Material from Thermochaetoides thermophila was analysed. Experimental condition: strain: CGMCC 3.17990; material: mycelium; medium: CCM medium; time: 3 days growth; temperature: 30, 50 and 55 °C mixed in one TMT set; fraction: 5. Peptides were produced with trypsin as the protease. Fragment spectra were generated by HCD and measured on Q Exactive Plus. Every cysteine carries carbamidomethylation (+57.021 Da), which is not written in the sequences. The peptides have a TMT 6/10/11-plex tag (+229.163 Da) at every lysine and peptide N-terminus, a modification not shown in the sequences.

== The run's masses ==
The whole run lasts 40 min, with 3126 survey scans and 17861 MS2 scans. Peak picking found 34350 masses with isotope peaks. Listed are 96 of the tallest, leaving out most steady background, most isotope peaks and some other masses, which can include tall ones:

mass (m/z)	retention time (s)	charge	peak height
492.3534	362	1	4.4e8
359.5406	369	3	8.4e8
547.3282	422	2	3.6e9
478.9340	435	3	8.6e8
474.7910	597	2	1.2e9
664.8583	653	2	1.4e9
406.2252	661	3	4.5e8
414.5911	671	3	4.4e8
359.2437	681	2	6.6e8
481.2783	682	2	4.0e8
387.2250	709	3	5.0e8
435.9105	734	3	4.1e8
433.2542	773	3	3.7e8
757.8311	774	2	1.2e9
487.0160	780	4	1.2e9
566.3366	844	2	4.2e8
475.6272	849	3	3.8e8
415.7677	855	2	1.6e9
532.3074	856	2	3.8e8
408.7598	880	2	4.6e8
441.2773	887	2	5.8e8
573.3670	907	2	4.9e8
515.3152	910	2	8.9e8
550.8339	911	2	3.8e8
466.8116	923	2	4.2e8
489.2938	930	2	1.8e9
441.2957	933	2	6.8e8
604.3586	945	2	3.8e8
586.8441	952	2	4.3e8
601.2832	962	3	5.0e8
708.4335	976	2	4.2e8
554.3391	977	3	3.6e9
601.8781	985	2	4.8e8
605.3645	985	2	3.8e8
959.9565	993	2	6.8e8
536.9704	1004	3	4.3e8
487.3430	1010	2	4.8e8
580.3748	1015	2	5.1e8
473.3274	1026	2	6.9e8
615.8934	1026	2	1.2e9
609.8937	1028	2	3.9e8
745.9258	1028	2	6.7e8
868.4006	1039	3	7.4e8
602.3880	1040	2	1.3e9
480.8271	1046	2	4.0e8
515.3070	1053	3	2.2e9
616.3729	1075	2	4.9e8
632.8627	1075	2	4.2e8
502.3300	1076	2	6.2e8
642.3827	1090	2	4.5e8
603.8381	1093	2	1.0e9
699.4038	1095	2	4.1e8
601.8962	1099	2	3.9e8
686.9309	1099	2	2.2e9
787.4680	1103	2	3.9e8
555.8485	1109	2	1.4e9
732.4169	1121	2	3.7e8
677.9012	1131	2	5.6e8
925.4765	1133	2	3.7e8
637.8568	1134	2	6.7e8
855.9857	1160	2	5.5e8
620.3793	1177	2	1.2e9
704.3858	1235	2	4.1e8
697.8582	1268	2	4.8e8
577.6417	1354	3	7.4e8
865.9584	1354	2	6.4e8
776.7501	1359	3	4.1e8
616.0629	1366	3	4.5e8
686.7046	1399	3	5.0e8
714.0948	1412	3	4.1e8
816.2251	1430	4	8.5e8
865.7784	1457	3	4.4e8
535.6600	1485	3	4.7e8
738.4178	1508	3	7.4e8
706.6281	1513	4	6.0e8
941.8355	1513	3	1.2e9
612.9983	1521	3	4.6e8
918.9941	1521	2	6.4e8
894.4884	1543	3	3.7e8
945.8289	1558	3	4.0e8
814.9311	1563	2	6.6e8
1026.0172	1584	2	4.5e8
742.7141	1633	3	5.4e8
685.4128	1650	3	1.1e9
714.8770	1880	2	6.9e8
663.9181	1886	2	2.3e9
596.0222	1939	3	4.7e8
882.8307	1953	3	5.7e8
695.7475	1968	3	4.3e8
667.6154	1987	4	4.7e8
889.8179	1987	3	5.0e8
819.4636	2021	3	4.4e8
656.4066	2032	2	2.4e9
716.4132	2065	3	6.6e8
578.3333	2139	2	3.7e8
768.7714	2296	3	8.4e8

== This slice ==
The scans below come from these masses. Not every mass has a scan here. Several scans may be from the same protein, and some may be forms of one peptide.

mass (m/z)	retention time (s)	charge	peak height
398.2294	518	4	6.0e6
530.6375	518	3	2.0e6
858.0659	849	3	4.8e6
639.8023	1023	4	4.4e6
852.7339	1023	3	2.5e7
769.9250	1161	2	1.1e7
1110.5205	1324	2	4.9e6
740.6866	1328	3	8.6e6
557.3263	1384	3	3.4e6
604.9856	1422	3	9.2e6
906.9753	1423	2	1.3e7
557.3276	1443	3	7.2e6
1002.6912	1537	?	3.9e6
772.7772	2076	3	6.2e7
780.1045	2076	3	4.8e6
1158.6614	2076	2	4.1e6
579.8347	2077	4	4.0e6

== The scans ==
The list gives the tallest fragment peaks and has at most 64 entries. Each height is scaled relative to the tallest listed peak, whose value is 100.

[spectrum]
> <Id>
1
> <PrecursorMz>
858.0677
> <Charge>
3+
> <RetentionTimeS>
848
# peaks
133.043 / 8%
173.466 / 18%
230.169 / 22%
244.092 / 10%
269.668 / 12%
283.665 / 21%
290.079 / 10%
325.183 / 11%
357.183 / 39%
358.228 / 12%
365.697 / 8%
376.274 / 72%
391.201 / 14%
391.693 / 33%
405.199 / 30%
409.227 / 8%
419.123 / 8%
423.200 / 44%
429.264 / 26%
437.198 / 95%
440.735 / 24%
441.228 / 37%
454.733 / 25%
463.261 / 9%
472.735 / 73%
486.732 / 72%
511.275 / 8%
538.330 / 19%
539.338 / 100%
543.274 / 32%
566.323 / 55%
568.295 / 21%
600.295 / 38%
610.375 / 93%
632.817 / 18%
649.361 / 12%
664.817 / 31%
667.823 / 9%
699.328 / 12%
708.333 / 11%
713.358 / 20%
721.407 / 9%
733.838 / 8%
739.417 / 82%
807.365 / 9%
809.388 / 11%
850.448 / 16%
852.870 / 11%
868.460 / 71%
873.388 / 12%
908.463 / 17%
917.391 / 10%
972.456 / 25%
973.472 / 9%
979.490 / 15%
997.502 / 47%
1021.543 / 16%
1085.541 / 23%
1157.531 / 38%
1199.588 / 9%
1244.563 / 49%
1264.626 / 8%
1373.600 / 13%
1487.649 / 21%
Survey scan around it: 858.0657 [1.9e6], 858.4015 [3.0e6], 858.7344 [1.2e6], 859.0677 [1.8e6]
Call: QAHM[Oxidation]CVLNESCEEEAYK, secure
Source protein: 40S ribosomal protein S12 (CTHT_0070080, G0SHH9, Chaetomium thermophilum)
Peak labels: [(376.274, "y1"), (539.338, "y2"), (610.375, "y3"), (739.417, "y4"), (868.460, "y5"), (997.502, "y6"), (1157.531, "y7"), (1244.563, "y8"), (1373.600, "y9"), (1487.649, "y10"), (358.228, "b1"), (429.264, "b2"), (566.323, "b3"), (283.665, "b3²⁺"), (713.358, "b4"), (357.183, "b4²⁺"), (873.388, "b5"), (437.198, "b5²⁺"), (972.456, "b6"), (486.732, "b6²⁺"), (1085.541, "b7"), (543.274, "b7²⁺"), (1199.588, "b8"), (600.295, "b8²⁺"), (664.817, "b9²⁺"), (708.333, "b10²⁺"), (852.870, "b12²⁺"), (917.391, "b13²⁺"), (721.407, "y4-H2O"), (850.448, "y5-H2O"), (979.490, "y6-H2O"), (649.361, "b4-CH4SO"), (809.388, "b5-CH4SO"), (908.463, "b6-CH4SO"), (1021.543, "b7-CH4SO"), (1264.626, "b9-CH4SO"), (699.328, "b10-H2O²⁺"), (538.330, "a3"), (244.092, "internal NE"), (290.079, "internal CE"), (419.123, "internal CEE"), (133.043, "imm(C(cam))"), (230.169, "tag ion")]

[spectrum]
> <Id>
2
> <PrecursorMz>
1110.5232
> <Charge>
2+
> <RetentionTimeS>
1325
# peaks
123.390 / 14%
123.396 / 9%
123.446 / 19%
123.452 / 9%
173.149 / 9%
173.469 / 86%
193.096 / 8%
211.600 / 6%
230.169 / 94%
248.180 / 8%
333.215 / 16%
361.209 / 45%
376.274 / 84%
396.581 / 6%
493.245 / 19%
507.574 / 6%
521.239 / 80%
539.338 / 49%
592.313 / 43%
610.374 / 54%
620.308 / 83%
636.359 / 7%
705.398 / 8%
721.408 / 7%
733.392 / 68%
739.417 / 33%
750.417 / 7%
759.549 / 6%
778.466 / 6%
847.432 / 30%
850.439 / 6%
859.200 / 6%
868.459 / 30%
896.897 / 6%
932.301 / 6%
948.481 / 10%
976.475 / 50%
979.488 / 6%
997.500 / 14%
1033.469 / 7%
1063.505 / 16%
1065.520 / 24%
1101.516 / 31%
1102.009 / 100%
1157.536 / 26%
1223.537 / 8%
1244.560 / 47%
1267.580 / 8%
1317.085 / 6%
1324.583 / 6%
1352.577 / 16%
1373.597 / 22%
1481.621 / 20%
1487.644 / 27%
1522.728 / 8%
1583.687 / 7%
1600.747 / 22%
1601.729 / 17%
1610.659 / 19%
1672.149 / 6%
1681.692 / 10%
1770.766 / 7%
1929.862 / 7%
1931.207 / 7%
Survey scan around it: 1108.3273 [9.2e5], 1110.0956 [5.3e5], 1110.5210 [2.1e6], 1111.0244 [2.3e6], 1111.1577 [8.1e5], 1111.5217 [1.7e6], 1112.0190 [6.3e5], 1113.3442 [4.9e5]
Compared with scan 1, the neutral mass is about 352.15 Da lighter. Shared peaks include that scan's y3, y4, y5, y6, y7, y8, y9 and y10. Shifted by that mass: scan 1's b4 to 361.209 (b1 here), b5 to 521.239 (b2 here), b6 to 620.308 (b3 here), b7 to 733.392 (b4 here), b8 to 847.432 (b5 here).
Call: MCVLNESCEEEAYK, secure
Source protein: 40S ribosomal protein S12 (CTHT_0070080, G0SHH9, Chaetomium thermophilum)
Peak labels: [(376.274, "y1"), (539.338, "y2"), (610.374, "y3"), (739.417, "y4"), (868.459, "y5"), (997.500, "y6"), (1157.536, "y7"), (1244.560, "y8"), (1373.597, "y9"), (1487.644, "y10"), (361.209, "b1"), (521.239, "b2"), (620.308, "b3"), (733.392, "b4"), (847.432, "b5"), (976.475, "b6"), (1063.505, "b7"), (1223.537, "b8"), (1352.577, "b9"), (1481.621, "b10"), (1610.659, "b11"), (1681.692, "b12"), (721.408, "y4-H2O"), (979.488, "y6-H2O"), (333.215, "a1"), (493.245, "a2"), (592.313, "a3"), (705.398, "a4"), (948.481, "a6"), (1324.583, "a9"), (1101.516, "precursor-H2O²⁺"), (1102.009, "precursor-NH3²⁺"), (230.169, "tag ion")]

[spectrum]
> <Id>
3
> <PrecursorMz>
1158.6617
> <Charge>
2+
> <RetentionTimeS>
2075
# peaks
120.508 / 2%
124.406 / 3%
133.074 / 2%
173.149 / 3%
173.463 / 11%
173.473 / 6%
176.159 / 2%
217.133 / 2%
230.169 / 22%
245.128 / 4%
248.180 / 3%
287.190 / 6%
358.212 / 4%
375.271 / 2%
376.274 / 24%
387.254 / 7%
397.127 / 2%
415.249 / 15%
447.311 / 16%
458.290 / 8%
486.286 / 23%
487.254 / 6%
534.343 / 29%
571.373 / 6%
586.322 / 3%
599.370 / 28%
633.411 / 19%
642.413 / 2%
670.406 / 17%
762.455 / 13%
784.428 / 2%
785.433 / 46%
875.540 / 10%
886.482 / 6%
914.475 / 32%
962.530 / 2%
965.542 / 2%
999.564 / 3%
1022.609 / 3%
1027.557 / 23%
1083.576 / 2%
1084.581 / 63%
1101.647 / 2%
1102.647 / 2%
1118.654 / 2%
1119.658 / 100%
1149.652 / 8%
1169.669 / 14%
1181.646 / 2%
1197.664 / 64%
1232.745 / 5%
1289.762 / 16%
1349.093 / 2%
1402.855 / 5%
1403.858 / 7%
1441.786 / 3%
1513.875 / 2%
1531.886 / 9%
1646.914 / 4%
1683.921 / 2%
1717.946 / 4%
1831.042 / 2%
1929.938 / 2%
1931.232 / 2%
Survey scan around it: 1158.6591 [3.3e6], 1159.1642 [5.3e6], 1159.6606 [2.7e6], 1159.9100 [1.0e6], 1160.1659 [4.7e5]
Call: GQALADELGIPFLEVSAK, secure
Source protein: GTP-binding protein (CTHT_0032610, G0S584, Chaetomium thermophilum)
Peak labels: [(376.274, "y1"), (447.311, "y2"), (534.343, "y3"), (633.411, "y4"), (762.455, "y5"), (875.540, "y6"), (1022.609, "y7"), (1119.658, "y8"), (1232.745, "y9"), (1289.762, "y10"), (1402.855, "y11"), (1531.886, "y12"), (1646.914, "y13"), (1717.946, "y14"), (1831.042, "y15"), (287.190, "b1"), (415.249, "b2"), (486.286, "b3"), (599.370, "b4"), (670.406, "b5"), (785.433, "b6"), (914.475, "b7"), (1027.557, "b8"), (1084.581, "b9"), (1197.664, "b10"), (1441.786, "b12"), (1683.921, "b14"), (1101.647, "y8-H2O"), (1513.875, "y12-H2O"), (387.254, "a2"), (458.290, "a3"), (571.373, "a4"), (642.413, "a5"), (886.482, "a7"), (999.564, "a8"), (1169.669, "a10"), (1149.652, "precursor-H2O²⁺"), (217.133, "internal PF-CO"), (245.128, "internal PF"), (358.212, "internal IPF"), (487.254, "internal PFLE"), (586.322, "internal PFLEV"), (230.169, "tag ion"), (1102.647, "y8-H2O iso1"), (1403.858, "y11 iso1")]

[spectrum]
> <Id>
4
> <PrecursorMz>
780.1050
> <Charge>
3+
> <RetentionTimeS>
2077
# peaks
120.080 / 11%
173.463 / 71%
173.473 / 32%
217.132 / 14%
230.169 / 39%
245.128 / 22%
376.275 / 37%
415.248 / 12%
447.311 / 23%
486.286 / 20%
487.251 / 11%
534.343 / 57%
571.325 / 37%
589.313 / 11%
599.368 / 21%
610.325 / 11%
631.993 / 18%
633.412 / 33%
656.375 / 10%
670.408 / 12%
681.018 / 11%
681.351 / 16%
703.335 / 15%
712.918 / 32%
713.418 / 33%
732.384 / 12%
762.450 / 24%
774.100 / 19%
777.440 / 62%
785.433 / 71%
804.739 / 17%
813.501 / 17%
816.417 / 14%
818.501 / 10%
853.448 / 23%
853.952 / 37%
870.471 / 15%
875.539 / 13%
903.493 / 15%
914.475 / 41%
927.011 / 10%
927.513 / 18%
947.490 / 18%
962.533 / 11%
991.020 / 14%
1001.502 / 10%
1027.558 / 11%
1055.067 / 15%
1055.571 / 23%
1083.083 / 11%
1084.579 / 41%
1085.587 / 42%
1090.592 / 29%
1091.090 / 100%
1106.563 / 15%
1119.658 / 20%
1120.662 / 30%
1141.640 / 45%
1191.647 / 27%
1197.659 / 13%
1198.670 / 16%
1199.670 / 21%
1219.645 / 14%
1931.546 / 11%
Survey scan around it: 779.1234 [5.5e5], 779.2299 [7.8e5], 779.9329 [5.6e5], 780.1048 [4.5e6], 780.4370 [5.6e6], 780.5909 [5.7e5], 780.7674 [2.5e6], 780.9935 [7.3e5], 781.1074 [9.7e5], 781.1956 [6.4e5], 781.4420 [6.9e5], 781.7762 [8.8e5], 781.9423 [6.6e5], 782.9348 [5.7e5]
Call: no confident match

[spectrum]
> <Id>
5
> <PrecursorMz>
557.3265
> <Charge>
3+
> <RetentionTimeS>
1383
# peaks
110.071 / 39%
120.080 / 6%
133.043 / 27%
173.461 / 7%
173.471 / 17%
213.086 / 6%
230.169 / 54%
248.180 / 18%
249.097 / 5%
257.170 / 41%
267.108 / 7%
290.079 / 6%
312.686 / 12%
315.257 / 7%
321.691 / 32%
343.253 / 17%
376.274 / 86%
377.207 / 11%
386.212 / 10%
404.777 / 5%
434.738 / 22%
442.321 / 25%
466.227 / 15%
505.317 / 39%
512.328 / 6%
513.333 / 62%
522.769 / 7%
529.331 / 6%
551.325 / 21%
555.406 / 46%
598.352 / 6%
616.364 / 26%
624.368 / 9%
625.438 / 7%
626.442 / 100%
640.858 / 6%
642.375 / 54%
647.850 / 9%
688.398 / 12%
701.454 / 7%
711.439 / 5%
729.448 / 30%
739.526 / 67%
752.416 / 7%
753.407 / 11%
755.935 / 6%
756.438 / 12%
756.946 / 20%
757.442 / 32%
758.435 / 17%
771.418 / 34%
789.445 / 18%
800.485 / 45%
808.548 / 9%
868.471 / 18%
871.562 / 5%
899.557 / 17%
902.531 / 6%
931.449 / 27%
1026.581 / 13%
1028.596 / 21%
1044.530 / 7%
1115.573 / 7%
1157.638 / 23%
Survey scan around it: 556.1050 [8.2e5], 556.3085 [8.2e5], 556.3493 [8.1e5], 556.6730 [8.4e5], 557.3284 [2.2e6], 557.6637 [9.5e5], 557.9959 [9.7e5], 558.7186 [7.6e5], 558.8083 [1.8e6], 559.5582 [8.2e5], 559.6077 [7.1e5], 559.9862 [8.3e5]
Call: LVIALCQ[Deamidated]EHK, secure
Source protein: 40S ribosomal protein S12 (CTHT_0070080, G0SHH9, Chaetomium thermophilum)
Peak labels: [(376.274, "y1"), (513.333, "y2"), (257.170, "y2²⁺"), (642.375, "y3"), (321.691, "y3²⁺"), (771.418, "y4"), (386.212, "y4²⁺"), (931.449, "y5"), (466.227, "y5²⁺"), (1044.530, "y6"), (522.769, "y6²⁺"), (1115.573, "y7"), (343.253, "b1"), (442.321, "b2"), (555.406, "b3"), (626.442, "b4"), (739.526, "b5"), (899.557, "b6"), (1028.596, "b7"), (1157.638, "b8"), (647.850, "b9²⁺"), (624.368, "y3-H2O"), (312.686, "y3-H2O²⁺"), (753.407, "y4-H2O"), (377.207, "y4-H2O²⁺"), (315.257, "a1"), (871.562, "a6"), (551.325, "precursor-H2O³⁺"), (249.097, "internal EH-H2O"), (267.108, "internal EH"), (290.079, "internal CQ[Deamidated]"), (110.071, "imm(H)"), (133.043, "imm(C(cam))"), (230.169, "tag ion")]

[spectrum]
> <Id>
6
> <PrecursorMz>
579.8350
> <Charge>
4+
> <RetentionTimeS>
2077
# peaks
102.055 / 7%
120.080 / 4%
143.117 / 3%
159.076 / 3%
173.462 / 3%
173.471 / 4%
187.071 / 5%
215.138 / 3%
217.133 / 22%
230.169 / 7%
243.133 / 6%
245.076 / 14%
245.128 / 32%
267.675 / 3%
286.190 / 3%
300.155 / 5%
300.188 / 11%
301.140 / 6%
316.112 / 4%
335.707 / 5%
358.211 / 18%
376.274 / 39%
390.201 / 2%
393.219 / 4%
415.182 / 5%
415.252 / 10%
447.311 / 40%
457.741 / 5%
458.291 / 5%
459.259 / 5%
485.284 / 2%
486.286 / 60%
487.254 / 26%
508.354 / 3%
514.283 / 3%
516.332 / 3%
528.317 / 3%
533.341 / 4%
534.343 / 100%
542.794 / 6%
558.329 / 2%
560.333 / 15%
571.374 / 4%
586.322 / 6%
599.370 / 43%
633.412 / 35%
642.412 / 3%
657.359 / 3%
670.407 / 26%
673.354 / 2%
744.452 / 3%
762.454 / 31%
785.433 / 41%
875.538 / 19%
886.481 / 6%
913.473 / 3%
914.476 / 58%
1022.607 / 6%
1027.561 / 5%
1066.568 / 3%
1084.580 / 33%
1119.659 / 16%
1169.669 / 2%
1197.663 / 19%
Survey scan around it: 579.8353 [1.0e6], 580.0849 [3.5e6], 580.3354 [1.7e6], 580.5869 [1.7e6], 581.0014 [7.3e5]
Same neutral mass as scan 3, at another charge and at about the same time. The peaks in common include scan 3's y1, y2, y3, y4, y5, y6, y7 and y8.
Call: GQALADELGIPFLEVSAK, secure
Source protein: GTP-binding protein (CTHT_0032610, G0S584, Chaetomium thermophilum)
Peak labels: [(376.274, "y1"), (447.311, "y2"), (534.343, "y3"), (267.675, "y3²⁺"), (633.412, "y4"), (762.454, "y5"), (875.538, "y6"), (1022.607, "y7"), (1119.659, "y8"), (560.333, "y8²⁺"), (415.252, "b2"), (486.286, "b3"), (599.370, "b4"), (670.407, "b5"), (785.433, "b6"), (914.476, "b7"), (1027.561, "b8"), (1084.580, "b9"), (1197.663, "b10"), (516.332, "y3-H2O"), (1066.568, "b9-H2O"), (458.291, "a3"), (571.374, "a4"), (642.412, "a5"), (886.481, "a7"), (1169.669, "a10"), (159.076, "internal SA"), (187.071, "internal AD"), (215.138, "internal EL-CO"), (217.133, "internal PF-CO"), (243.133, "internal EL"), (245.076, "internal DE"), (245.128, "internal PF"), (300.155, "internal LAD"), (316.112, "internal ADE"), (358.211, "internal IPF"), (390.201, "internal FLE"), (415.182, "internal DELG"), (487.254, "internal PFLE"), (586.322, "internal PFLEV"), (673.354, "internal PFLEVS"), (102.055, "imm(E)"), (120.080, "imm(F)"), (230.169, "tag ion")]

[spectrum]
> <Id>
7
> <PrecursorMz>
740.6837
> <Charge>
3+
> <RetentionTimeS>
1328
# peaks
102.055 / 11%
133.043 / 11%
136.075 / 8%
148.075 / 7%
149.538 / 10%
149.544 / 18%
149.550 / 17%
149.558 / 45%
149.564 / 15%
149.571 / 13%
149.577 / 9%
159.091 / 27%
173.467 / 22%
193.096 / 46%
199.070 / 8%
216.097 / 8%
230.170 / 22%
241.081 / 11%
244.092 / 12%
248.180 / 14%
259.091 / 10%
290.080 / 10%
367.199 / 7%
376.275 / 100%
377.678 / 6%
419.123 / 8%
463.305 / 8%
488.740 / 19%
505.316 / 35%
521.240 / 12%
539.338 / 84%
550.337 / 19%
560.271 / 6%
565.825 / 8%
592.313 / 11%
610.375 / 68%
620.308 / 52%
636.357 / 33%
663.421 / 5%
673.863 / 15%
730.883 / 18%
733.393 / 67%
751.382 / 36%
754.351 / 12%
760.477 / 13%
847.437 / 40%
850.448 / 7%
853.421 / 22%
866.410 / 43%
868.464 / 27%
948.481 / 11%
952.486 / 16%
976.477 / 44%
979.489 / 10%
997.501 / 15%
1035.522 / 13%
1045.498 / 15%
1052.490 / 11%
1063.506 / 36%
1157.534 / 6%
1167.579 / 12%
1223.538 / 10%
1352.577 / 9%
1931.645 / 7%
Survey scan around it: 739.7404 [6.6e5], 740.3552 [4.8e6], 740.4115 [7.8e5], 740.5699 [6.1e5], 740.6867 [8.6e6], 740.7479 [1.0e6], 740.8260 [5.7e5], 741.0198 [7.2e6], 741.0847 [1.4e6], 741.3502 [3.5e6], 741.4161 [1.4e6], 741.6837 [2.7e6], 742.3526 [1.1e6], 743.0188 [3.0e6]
The same neutral mass as scan 2, at another charge and at about the same time. Shared peaks include scan 2's b8, b9, y1, y2, y3, y5, y6 and y7.
Call: MCVLNESCEEEAYK, secure
Source protein: 40S ribosomal protein S12 (CTHT_0070080, G0SHH9, Chaetomium thermophilum)
Peak labels: [(376.275, "y1"), (539.338, "y2"), (610.375, "y3"), (868.464, "y5"), (997.501, "y6"), (1157.534, "y7"), (521.240, "b2"), (620.308, "b3"), (733.393, "b4"), (847.437, "b5"), (976.477, "b6"), (1063.506, "b7"), (1223.538, "b8"), (1352.577, "b9"), (850.448, "y5-H2O"), (979.489, "y6-H2O"), (1045.498, "b7-H2O"), (592.313, "a3"), (948.481, "a6"), (216.097, "internal NE-CO"), (241.081, "internal EE-H2O"), (244.092, "internal NE"), (259.091, "internal EE"), (290.080, "internal CE"), (419.123, "internal CEE"), (102.055, "imm(E)"), (133.043, "imm(C(cam))"), (136.075, "imm(Y)"), (230.170, "tag ion")]

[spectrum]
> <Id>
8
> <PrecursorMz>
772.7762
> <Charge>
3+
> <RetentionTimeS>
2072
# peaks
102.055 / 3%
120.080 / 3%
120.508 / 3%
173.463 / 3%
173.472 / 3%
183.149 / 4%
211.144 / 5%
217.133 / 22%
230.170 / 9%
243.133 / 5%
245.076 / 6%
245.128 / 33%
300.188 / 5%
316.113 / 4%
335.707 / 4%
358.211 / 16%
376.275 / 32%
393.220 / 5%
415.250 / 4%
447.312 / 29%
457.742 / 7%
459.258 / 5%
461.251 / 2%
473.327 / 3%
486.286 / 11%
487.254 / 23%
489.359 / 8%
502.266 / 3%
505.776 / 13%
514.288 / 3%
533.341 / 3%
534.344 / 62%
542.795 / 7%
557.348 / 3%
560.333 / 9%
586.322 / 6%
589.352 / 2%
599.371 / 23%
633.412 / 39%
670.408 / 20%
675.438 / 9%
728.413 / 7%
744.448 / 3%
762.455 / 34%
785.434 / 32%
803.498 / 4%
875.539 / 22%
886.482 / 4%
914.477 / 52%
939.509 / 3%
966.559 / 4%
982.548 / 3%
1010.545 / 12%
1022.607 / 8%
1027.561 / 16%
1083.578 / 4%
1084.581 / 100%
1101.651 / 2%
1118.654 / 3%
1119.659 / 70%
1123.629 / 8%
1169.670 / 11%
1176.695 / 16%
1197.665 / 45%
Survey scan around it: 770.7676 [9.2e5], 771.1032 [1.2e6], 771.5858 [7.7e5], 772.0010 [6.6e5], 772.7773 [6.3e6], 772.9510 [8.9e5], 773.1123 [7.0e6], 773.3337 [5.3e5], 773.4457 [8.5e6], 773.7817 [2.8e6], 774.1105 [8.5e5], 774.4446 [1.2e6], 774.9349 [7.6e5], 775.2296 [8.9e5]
The same neutral mass as scan 3, at another charge and at about the same time. Recurring here: scan 3's y1, y2, y3, y4, y5, y6, y7 and y8.
Call: GQALADELGIPFLEVSAK, secure
Source protein: GTP-binding protein (CTHT_0032610, G0S584, Chaetomium thermophilum)
Peak labels: [(376.275, "y1"), (447.312, "y2"), (534.344, "y3"), (633.412, "y4"), (762.455, "y5"), (875.539, "y6"), (1022.607, "y7"), (1119.659, "y8"), (560.333, "y8²⁺"), (415.250, "b2"), (486.286, "b3"), (599.371, "b4"), (670.408, "b5"), (785.434, "b6"), (914.477, "b7"), (1027.561, "b8"), (1084.581, "b9"), (1197.665, "b10"), (744.448, "y5-H2O"), (1101.651, "y8-H2O"), (886.482, "a7"), (1169.670, "a10"), (183.149, "internal IP-CO"), (211.144, "internal IP"), (217.133, "internal PF-CO"), (243.133, "internal EL"), (245.076, "internal DE"), (245.128, "internal PF"), (316.113, "internal ADE"), (358.211, "internal IPF"), (487.254, "internal PFLE"), (586.322, "internal PFLEV"), (102.055, "imm(E)"), (120.080, "imm(F)"), (230.170, "tag ion")]

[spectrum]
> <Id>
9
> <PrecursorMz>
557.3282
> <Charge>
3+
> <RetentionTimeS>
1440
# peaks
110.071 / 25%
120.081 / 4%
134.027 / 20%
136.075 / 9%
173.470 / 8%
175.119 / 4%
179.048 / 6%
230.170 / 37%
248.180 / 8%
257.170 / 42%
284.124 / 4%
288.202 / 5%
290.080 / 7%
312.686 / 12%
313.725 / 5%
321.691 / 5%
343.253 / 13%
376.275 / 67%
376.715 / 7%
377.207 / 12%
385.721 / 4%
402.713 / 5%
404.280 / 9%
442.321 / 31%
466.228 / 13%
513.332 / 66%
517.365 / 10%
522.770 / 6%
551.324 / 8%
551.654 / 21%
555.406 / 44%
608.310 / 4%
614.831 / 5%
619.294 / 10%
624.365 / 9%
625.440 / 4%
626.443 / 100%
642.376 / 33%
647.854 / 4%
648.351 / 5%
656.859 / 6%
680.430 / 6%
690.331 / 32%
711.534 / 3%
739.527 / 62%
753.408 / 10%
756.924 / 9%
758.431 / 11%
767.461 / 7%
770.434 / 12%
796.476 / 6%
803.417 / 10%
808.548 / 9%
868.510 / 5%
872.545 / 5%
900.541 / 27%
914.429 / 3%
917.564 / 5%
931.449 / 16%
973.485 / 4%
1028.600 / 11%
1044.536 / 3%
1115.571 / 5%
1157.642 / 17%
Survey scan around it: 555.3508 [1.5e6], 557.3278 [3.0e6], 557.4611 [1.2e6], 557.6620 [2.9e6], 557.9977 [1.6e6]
Same precursor as scan 5. The peaks in common include scan 5's y2²⁺, y3, y3²⁺, y5, y5²⁺, y6, y6²⁺ and y7.
Call: LVIALCQ[Deamidated]EHK, secure
Source protein: 40S ribosomal protein S12 (CTHT_0070080, G0SHH9, Chaetomium thermophilum)
Peak labels: [(376.275, "y1"), (513.332, "y2"), (257.170, "y2²⁺"), (642.376, "y3"), (321.691, "y3²⁺"), (931.449, "y5"), (466.228, "y5²⁺"), (1044.536, "y6"), (522.770, "y6²⁺"), (1115.571, "y7"), (614.831, "y8²⁺"), (343.253, "b1"), (442.321, "b2"), (555.406, "b3"), (626.443, "b4"), (739.527, "b5"), (1028.600, "b7"), (1157.642, "b8"), (647.854, "b9²⁺"), (624.365, "y3-H2O"), (312.686, "y3-H2O²⁺"), (753.408, "y4-H2O"), (377.207, "y4-H2O²⁺"), (914.429, "y5-NH3"), (711.534, "a5"), (551.324, "precursor-H2O³⁺"), (551.654, "precursor-NH3³⁺"), (290.080, "internal CQ[Deamidated]"), (110.071, "imm(H)"), (230.170, "tag ion"), (648.351, "b9²⁺ iso1")]

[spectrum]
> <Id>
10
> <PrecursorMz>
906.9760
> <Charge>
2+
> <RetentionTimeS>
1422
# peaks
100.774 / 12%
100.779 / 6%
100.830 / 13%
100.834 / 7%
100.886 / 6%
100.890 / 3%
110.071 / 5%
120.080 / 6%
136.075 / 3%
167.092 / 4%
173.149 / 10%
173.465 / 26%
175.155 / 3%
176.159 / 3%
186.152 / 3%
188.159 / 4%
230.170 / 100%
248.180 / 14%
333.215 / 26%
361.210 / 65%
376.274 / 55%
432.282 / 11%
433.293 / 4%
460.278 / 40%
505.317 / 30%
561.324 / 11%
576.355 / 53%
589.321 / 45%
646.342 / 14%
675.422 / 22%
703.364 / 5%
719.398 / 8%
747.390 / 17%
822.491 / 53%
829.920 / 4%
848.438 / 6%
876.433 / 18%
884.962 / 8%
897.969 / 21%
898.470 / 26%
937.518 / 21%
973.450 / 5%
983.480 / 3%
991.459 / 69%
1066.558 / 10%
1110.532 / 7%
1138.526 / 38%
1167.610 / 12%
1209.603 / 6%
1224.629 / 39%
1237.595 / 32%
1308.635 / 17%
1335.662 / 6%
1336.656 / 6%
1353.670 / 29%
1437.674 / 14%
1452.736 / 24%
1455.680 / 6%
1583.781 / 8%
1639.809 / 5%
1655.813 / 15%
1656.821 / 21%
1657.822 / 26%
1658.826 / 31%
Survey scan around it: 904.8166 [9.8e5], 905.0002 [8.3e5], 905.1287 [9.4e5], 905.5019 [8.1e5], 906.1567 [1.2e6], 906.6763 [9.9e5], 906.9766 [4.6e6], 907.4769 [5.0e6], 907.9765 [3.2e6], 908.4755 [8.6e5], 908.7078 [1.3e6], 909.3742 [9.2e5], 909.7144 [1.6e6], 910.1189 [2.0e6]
Call: MVEGTEDFVAEK, secure
Source protein: Translation initiation factor RLI1 (RLI1, G0SEV9, Chaetomium thermophilum)
Peak labels: [(376.274, "y1"), (505.317, "y2"), (576.355, "y3"), (675.422, "y4"), (822.491, "y5"), (937.518, "y6"), (1066.558, "y7"), (1167.610, "y8"), (1224.629, "y9"), (1353.670, "y10"), (1452.736, "y11"), (361.210, "b1"), (460.278, "b2"), (589.321, "b3"), (646.342, "b4"), (747.390, "b5"), (876.433, "b6"), (991.459, "b7"), (1138.526, "b8"), (1237.595, "b9"), (1308.635, "b10"), (1437.674, "b11"), (1335.662, "y10-H2O"), (1336.656, "y10-NH3"), (973.450, "b7-H2O"), (333.215, "a1"), (432.282, "a2"), (561.324, "a3"), (719.398, "a5"), (848.438, "a6"), (1110.532, "a8"), (1209.603, "a9"), (897.969, "precursor-H2O²⁺"), (898.470, "precursor-NH3²⁺"), (120.080, "imm(F)"), (230.170, "tag ion")]

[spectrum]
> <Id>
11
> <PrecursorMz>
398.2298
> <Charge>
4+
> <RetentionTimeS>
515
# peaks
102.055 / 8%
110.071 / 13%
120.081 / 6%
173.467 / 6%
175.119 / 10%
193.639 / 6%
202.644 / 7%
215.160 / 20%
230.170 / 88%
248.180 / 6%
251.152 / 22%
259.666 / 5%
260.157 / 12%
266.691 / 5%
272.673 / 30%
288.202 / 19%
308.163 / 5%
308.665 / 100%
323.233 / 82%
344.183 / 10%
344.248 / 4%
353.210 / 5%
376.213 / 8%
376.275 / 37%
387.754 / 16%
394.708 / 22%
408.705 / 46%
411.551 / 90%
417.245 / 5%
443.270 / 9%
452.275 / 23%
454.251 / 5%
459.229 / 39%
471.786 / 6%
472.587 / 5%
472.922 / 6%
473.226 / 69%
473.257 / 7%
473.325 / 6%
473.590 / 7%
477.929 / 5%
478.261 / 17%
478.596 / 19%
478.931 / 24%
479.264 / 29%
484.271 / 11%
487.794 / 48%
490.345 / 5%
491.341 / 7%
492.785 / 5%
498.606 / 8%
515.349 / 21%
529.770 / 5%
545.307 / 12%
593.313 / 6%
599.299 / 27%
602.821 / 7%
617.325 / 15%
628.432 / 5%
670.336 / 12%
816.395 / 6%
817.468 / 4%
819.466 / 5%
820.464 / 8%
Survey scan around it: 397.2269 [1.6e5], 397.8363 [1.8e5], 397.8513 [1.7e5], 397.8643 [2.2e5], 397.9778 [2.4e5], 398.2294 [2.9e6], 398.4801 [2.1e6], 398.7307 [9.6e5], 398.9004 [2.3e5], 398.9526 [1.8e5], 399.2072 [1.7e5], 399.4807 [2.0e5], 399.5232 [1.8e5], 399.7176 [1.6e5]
Call: RDDAEEIRK, secure
Source protein: GTPase rac-like protein (CTHT_0013050, G0S1B9, Chaetomium thermophilum)
Peak labels: [(376.275, "y1"), (266.691, "y2²⁺"), (323.233, "y3²⁺"), (387.754, "y4²⁺"), (452.275, "y5²⁺"), (487.794, "y6²⁺"), (545.307, "y7²⁺"), (602.821, "y8²⁺"), (193.639, "b1²⁺"), (251.152, "b2²⁺"), (308.665, "b3²⁺"), (344.183, "b4²⁺"), (816.395, "b5"), (408.705, "b5²⁺"), (473.226, "b6²⁺"), (529.770, "b7²⁺"), (515.349, "y2-NH3"), (628.432, "y3-NH3"), (443.270, "y5-H2O²⁺"), (484.271, "b2-NH3"), (599.299, "b3-NH3"), (670.336, "b4-NH3"), (102.055, "imm(E)"), (230.170, "tag ion")]

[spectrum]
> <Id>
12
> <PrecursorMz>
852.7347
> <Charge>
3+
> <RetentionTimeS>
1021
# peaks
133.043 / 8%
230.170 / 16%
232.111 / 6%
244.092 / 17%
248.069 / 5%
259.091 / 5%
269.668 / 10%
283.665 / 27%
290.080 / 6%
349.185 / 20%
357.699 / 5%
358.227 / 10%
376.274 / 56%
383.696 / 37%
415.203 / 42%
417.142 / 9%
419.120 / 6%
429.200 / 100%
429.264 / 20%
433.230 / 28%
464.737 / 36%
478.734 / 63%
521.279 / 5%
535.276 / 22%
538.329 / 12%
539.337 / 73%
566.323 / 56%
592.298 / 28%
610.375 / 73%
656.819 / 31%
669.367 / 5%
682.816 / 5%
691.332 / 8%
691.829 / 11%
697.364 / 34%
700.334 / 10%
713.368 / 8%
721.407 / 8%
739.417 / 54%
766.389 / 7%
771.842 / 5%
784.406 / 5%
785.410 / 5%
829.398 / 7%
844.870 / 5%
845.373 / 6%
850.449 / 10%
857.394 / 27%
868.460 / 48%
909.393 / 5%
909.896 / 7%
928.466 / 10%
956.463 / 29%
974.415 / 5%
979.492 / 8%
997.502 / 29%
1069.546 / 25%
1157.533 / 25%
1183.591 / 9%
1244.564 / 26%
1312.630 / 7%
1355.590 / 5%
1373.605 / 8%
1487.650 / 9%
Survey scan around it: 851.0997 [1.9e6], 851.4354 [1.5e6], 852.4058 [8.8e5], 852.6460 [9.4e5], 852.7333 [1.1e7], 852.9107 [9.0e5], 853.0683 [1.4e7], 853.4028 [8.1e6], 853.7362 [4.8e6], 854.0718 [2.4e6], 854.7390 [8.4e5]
Compared with scan 1, the neutral mass is about 16.00 Da lighter. Recurring here: scan 1's y3, y4, y5, y6, y7, y8, y9 and y10. Shifted by that mass, divided by the ion's charge: that scan's b4 to 697.364, b4²⁺ to 349.185, b5 to 857.394, b5²⁺ to 429.200, b6 to 956.463.
Call: QAHMCVLNESCEEEAYK, secure
Source protein: 40S ribosomal protein S12 (CTHT_0070080, G0SHH9, Chaetomium thermophilum)
Peak labels: [(376.274, "y1"), (539.337, "y2"), (610.375, "y3"), (739.417, "y4"), (868.460, "y5"), (997.502, "y6"), (1157.533, "y7"), (1244.564, "y8"), (1373.605, "y9"), (1487.650, "y10"), (358.227, "b1"), (429.264, "b2"), (566.323, "b3"), (283.665, "b3²⁺"), (697.364, "b4"), (349.185, "b4²⁺"), (857.394, "b5"), (429.200, "b5²⁺"), (956.463, "b6"), (478.734, "b6²⁺"), (1069.546, "b7"), (535.276, "b7²⁺"), (1183.591, "b8"), (592.298, "b8²⁺"), (1312.630, "b9"), (656.819, "b9²⁺"), (700.334, "b10²⁺"), (844.870, "b12²⁺"), (909.393, "b13²⁺"), (721.407, "y4-H2O"), (850.449, "y5-H2O"), (979.492, "y6-H2O"), (1355.590, "y9-H2O"), (691.332, "b10-H2O²⁺"), (771.842, "b11-NH3²⁺"), (538.329, "a3"), (669.367, "a4"), (829.398, "a5"), (928.466, "a6"), (244.092, "internal NE"), (248.069, "internal SC"), (259.091, "internal EE"), (290.080, "internal CE"), (419.120, "internal CEE"), (133.043, "imm(C(cam))"), (230.170, "tag ion"), (691.829, "b10-H2O²⁺ iso1"), (845.373, "b12²⁺ iso1"), (909.896, "b13²⁺ iso1")]

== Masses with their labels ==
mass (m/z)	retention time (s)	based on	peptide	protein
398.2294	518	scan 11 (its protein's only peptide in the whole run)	RDDAEEIRK	GTPase rac-like protein (G0S1B9) (rests on one peptide)
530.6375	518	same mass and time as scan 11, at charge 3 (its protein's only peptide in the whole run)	RDDAEEIRK	GTPase rac-like protein (G0S1B9) (rests on one peptide)
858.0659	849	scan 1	QAHM[Oxidation]CVLNESCEEEAYK	40S ribosomal protein S12 (G0SHH9)
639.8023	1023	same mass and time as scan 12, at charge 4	QAHMCVLNESCEEEAYK	40S ribosomal protein S12 (G0SHH9)
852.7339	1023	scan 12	QAHMCVLNESCEEEAYK	40S ribosomal protein S12 (G0SHH9)
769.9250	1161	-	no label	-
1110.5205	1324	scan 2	MCVLNESCEEEAYK	40S ribosomal protein S12 (G0SHH9)
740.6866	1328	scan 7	MCVLNESCEEEAYK	40S ribosomal protein S12 (G0SHH9)
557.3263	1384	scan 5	LVIALCQ[Deamidated]EHK	40S ribosomal protein S12 (G0SHH9)
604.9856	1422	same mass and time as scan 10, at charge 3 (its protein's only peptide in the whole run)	MVEGTEDFVAEK	RLI1 (rests on one peptide)
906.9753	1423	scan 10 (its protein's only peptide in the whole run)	MVEGTEDFVAEK	RLI1 (rests on one peptide)
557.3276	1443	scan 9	LVIALCQ[Deamidated]EHK	40S ribosomal protein S12 (G0SHH9)
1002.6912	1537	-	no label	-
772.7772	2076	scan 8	GQALADELGIPFLEVSAK	GTP-binding protein (G0S584)
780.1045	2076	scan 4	no label	-
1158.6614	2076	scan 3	GQALADELGIPFLEVSAK	GTP-binding protein (G0S584)
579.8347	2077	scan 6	GQALADELGIPFLEVSAK	GTP-binding protein (G0S584)

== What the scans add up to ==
- Scans 1, 2, 5, 7, 9 and 12: 3 peptides of 40S ribosomal protein S12 (CTHT_0070080, G0SHH9, Chaetomium thermophilum). These scans cover residues 58-74 and 76-85 of its 144 residues.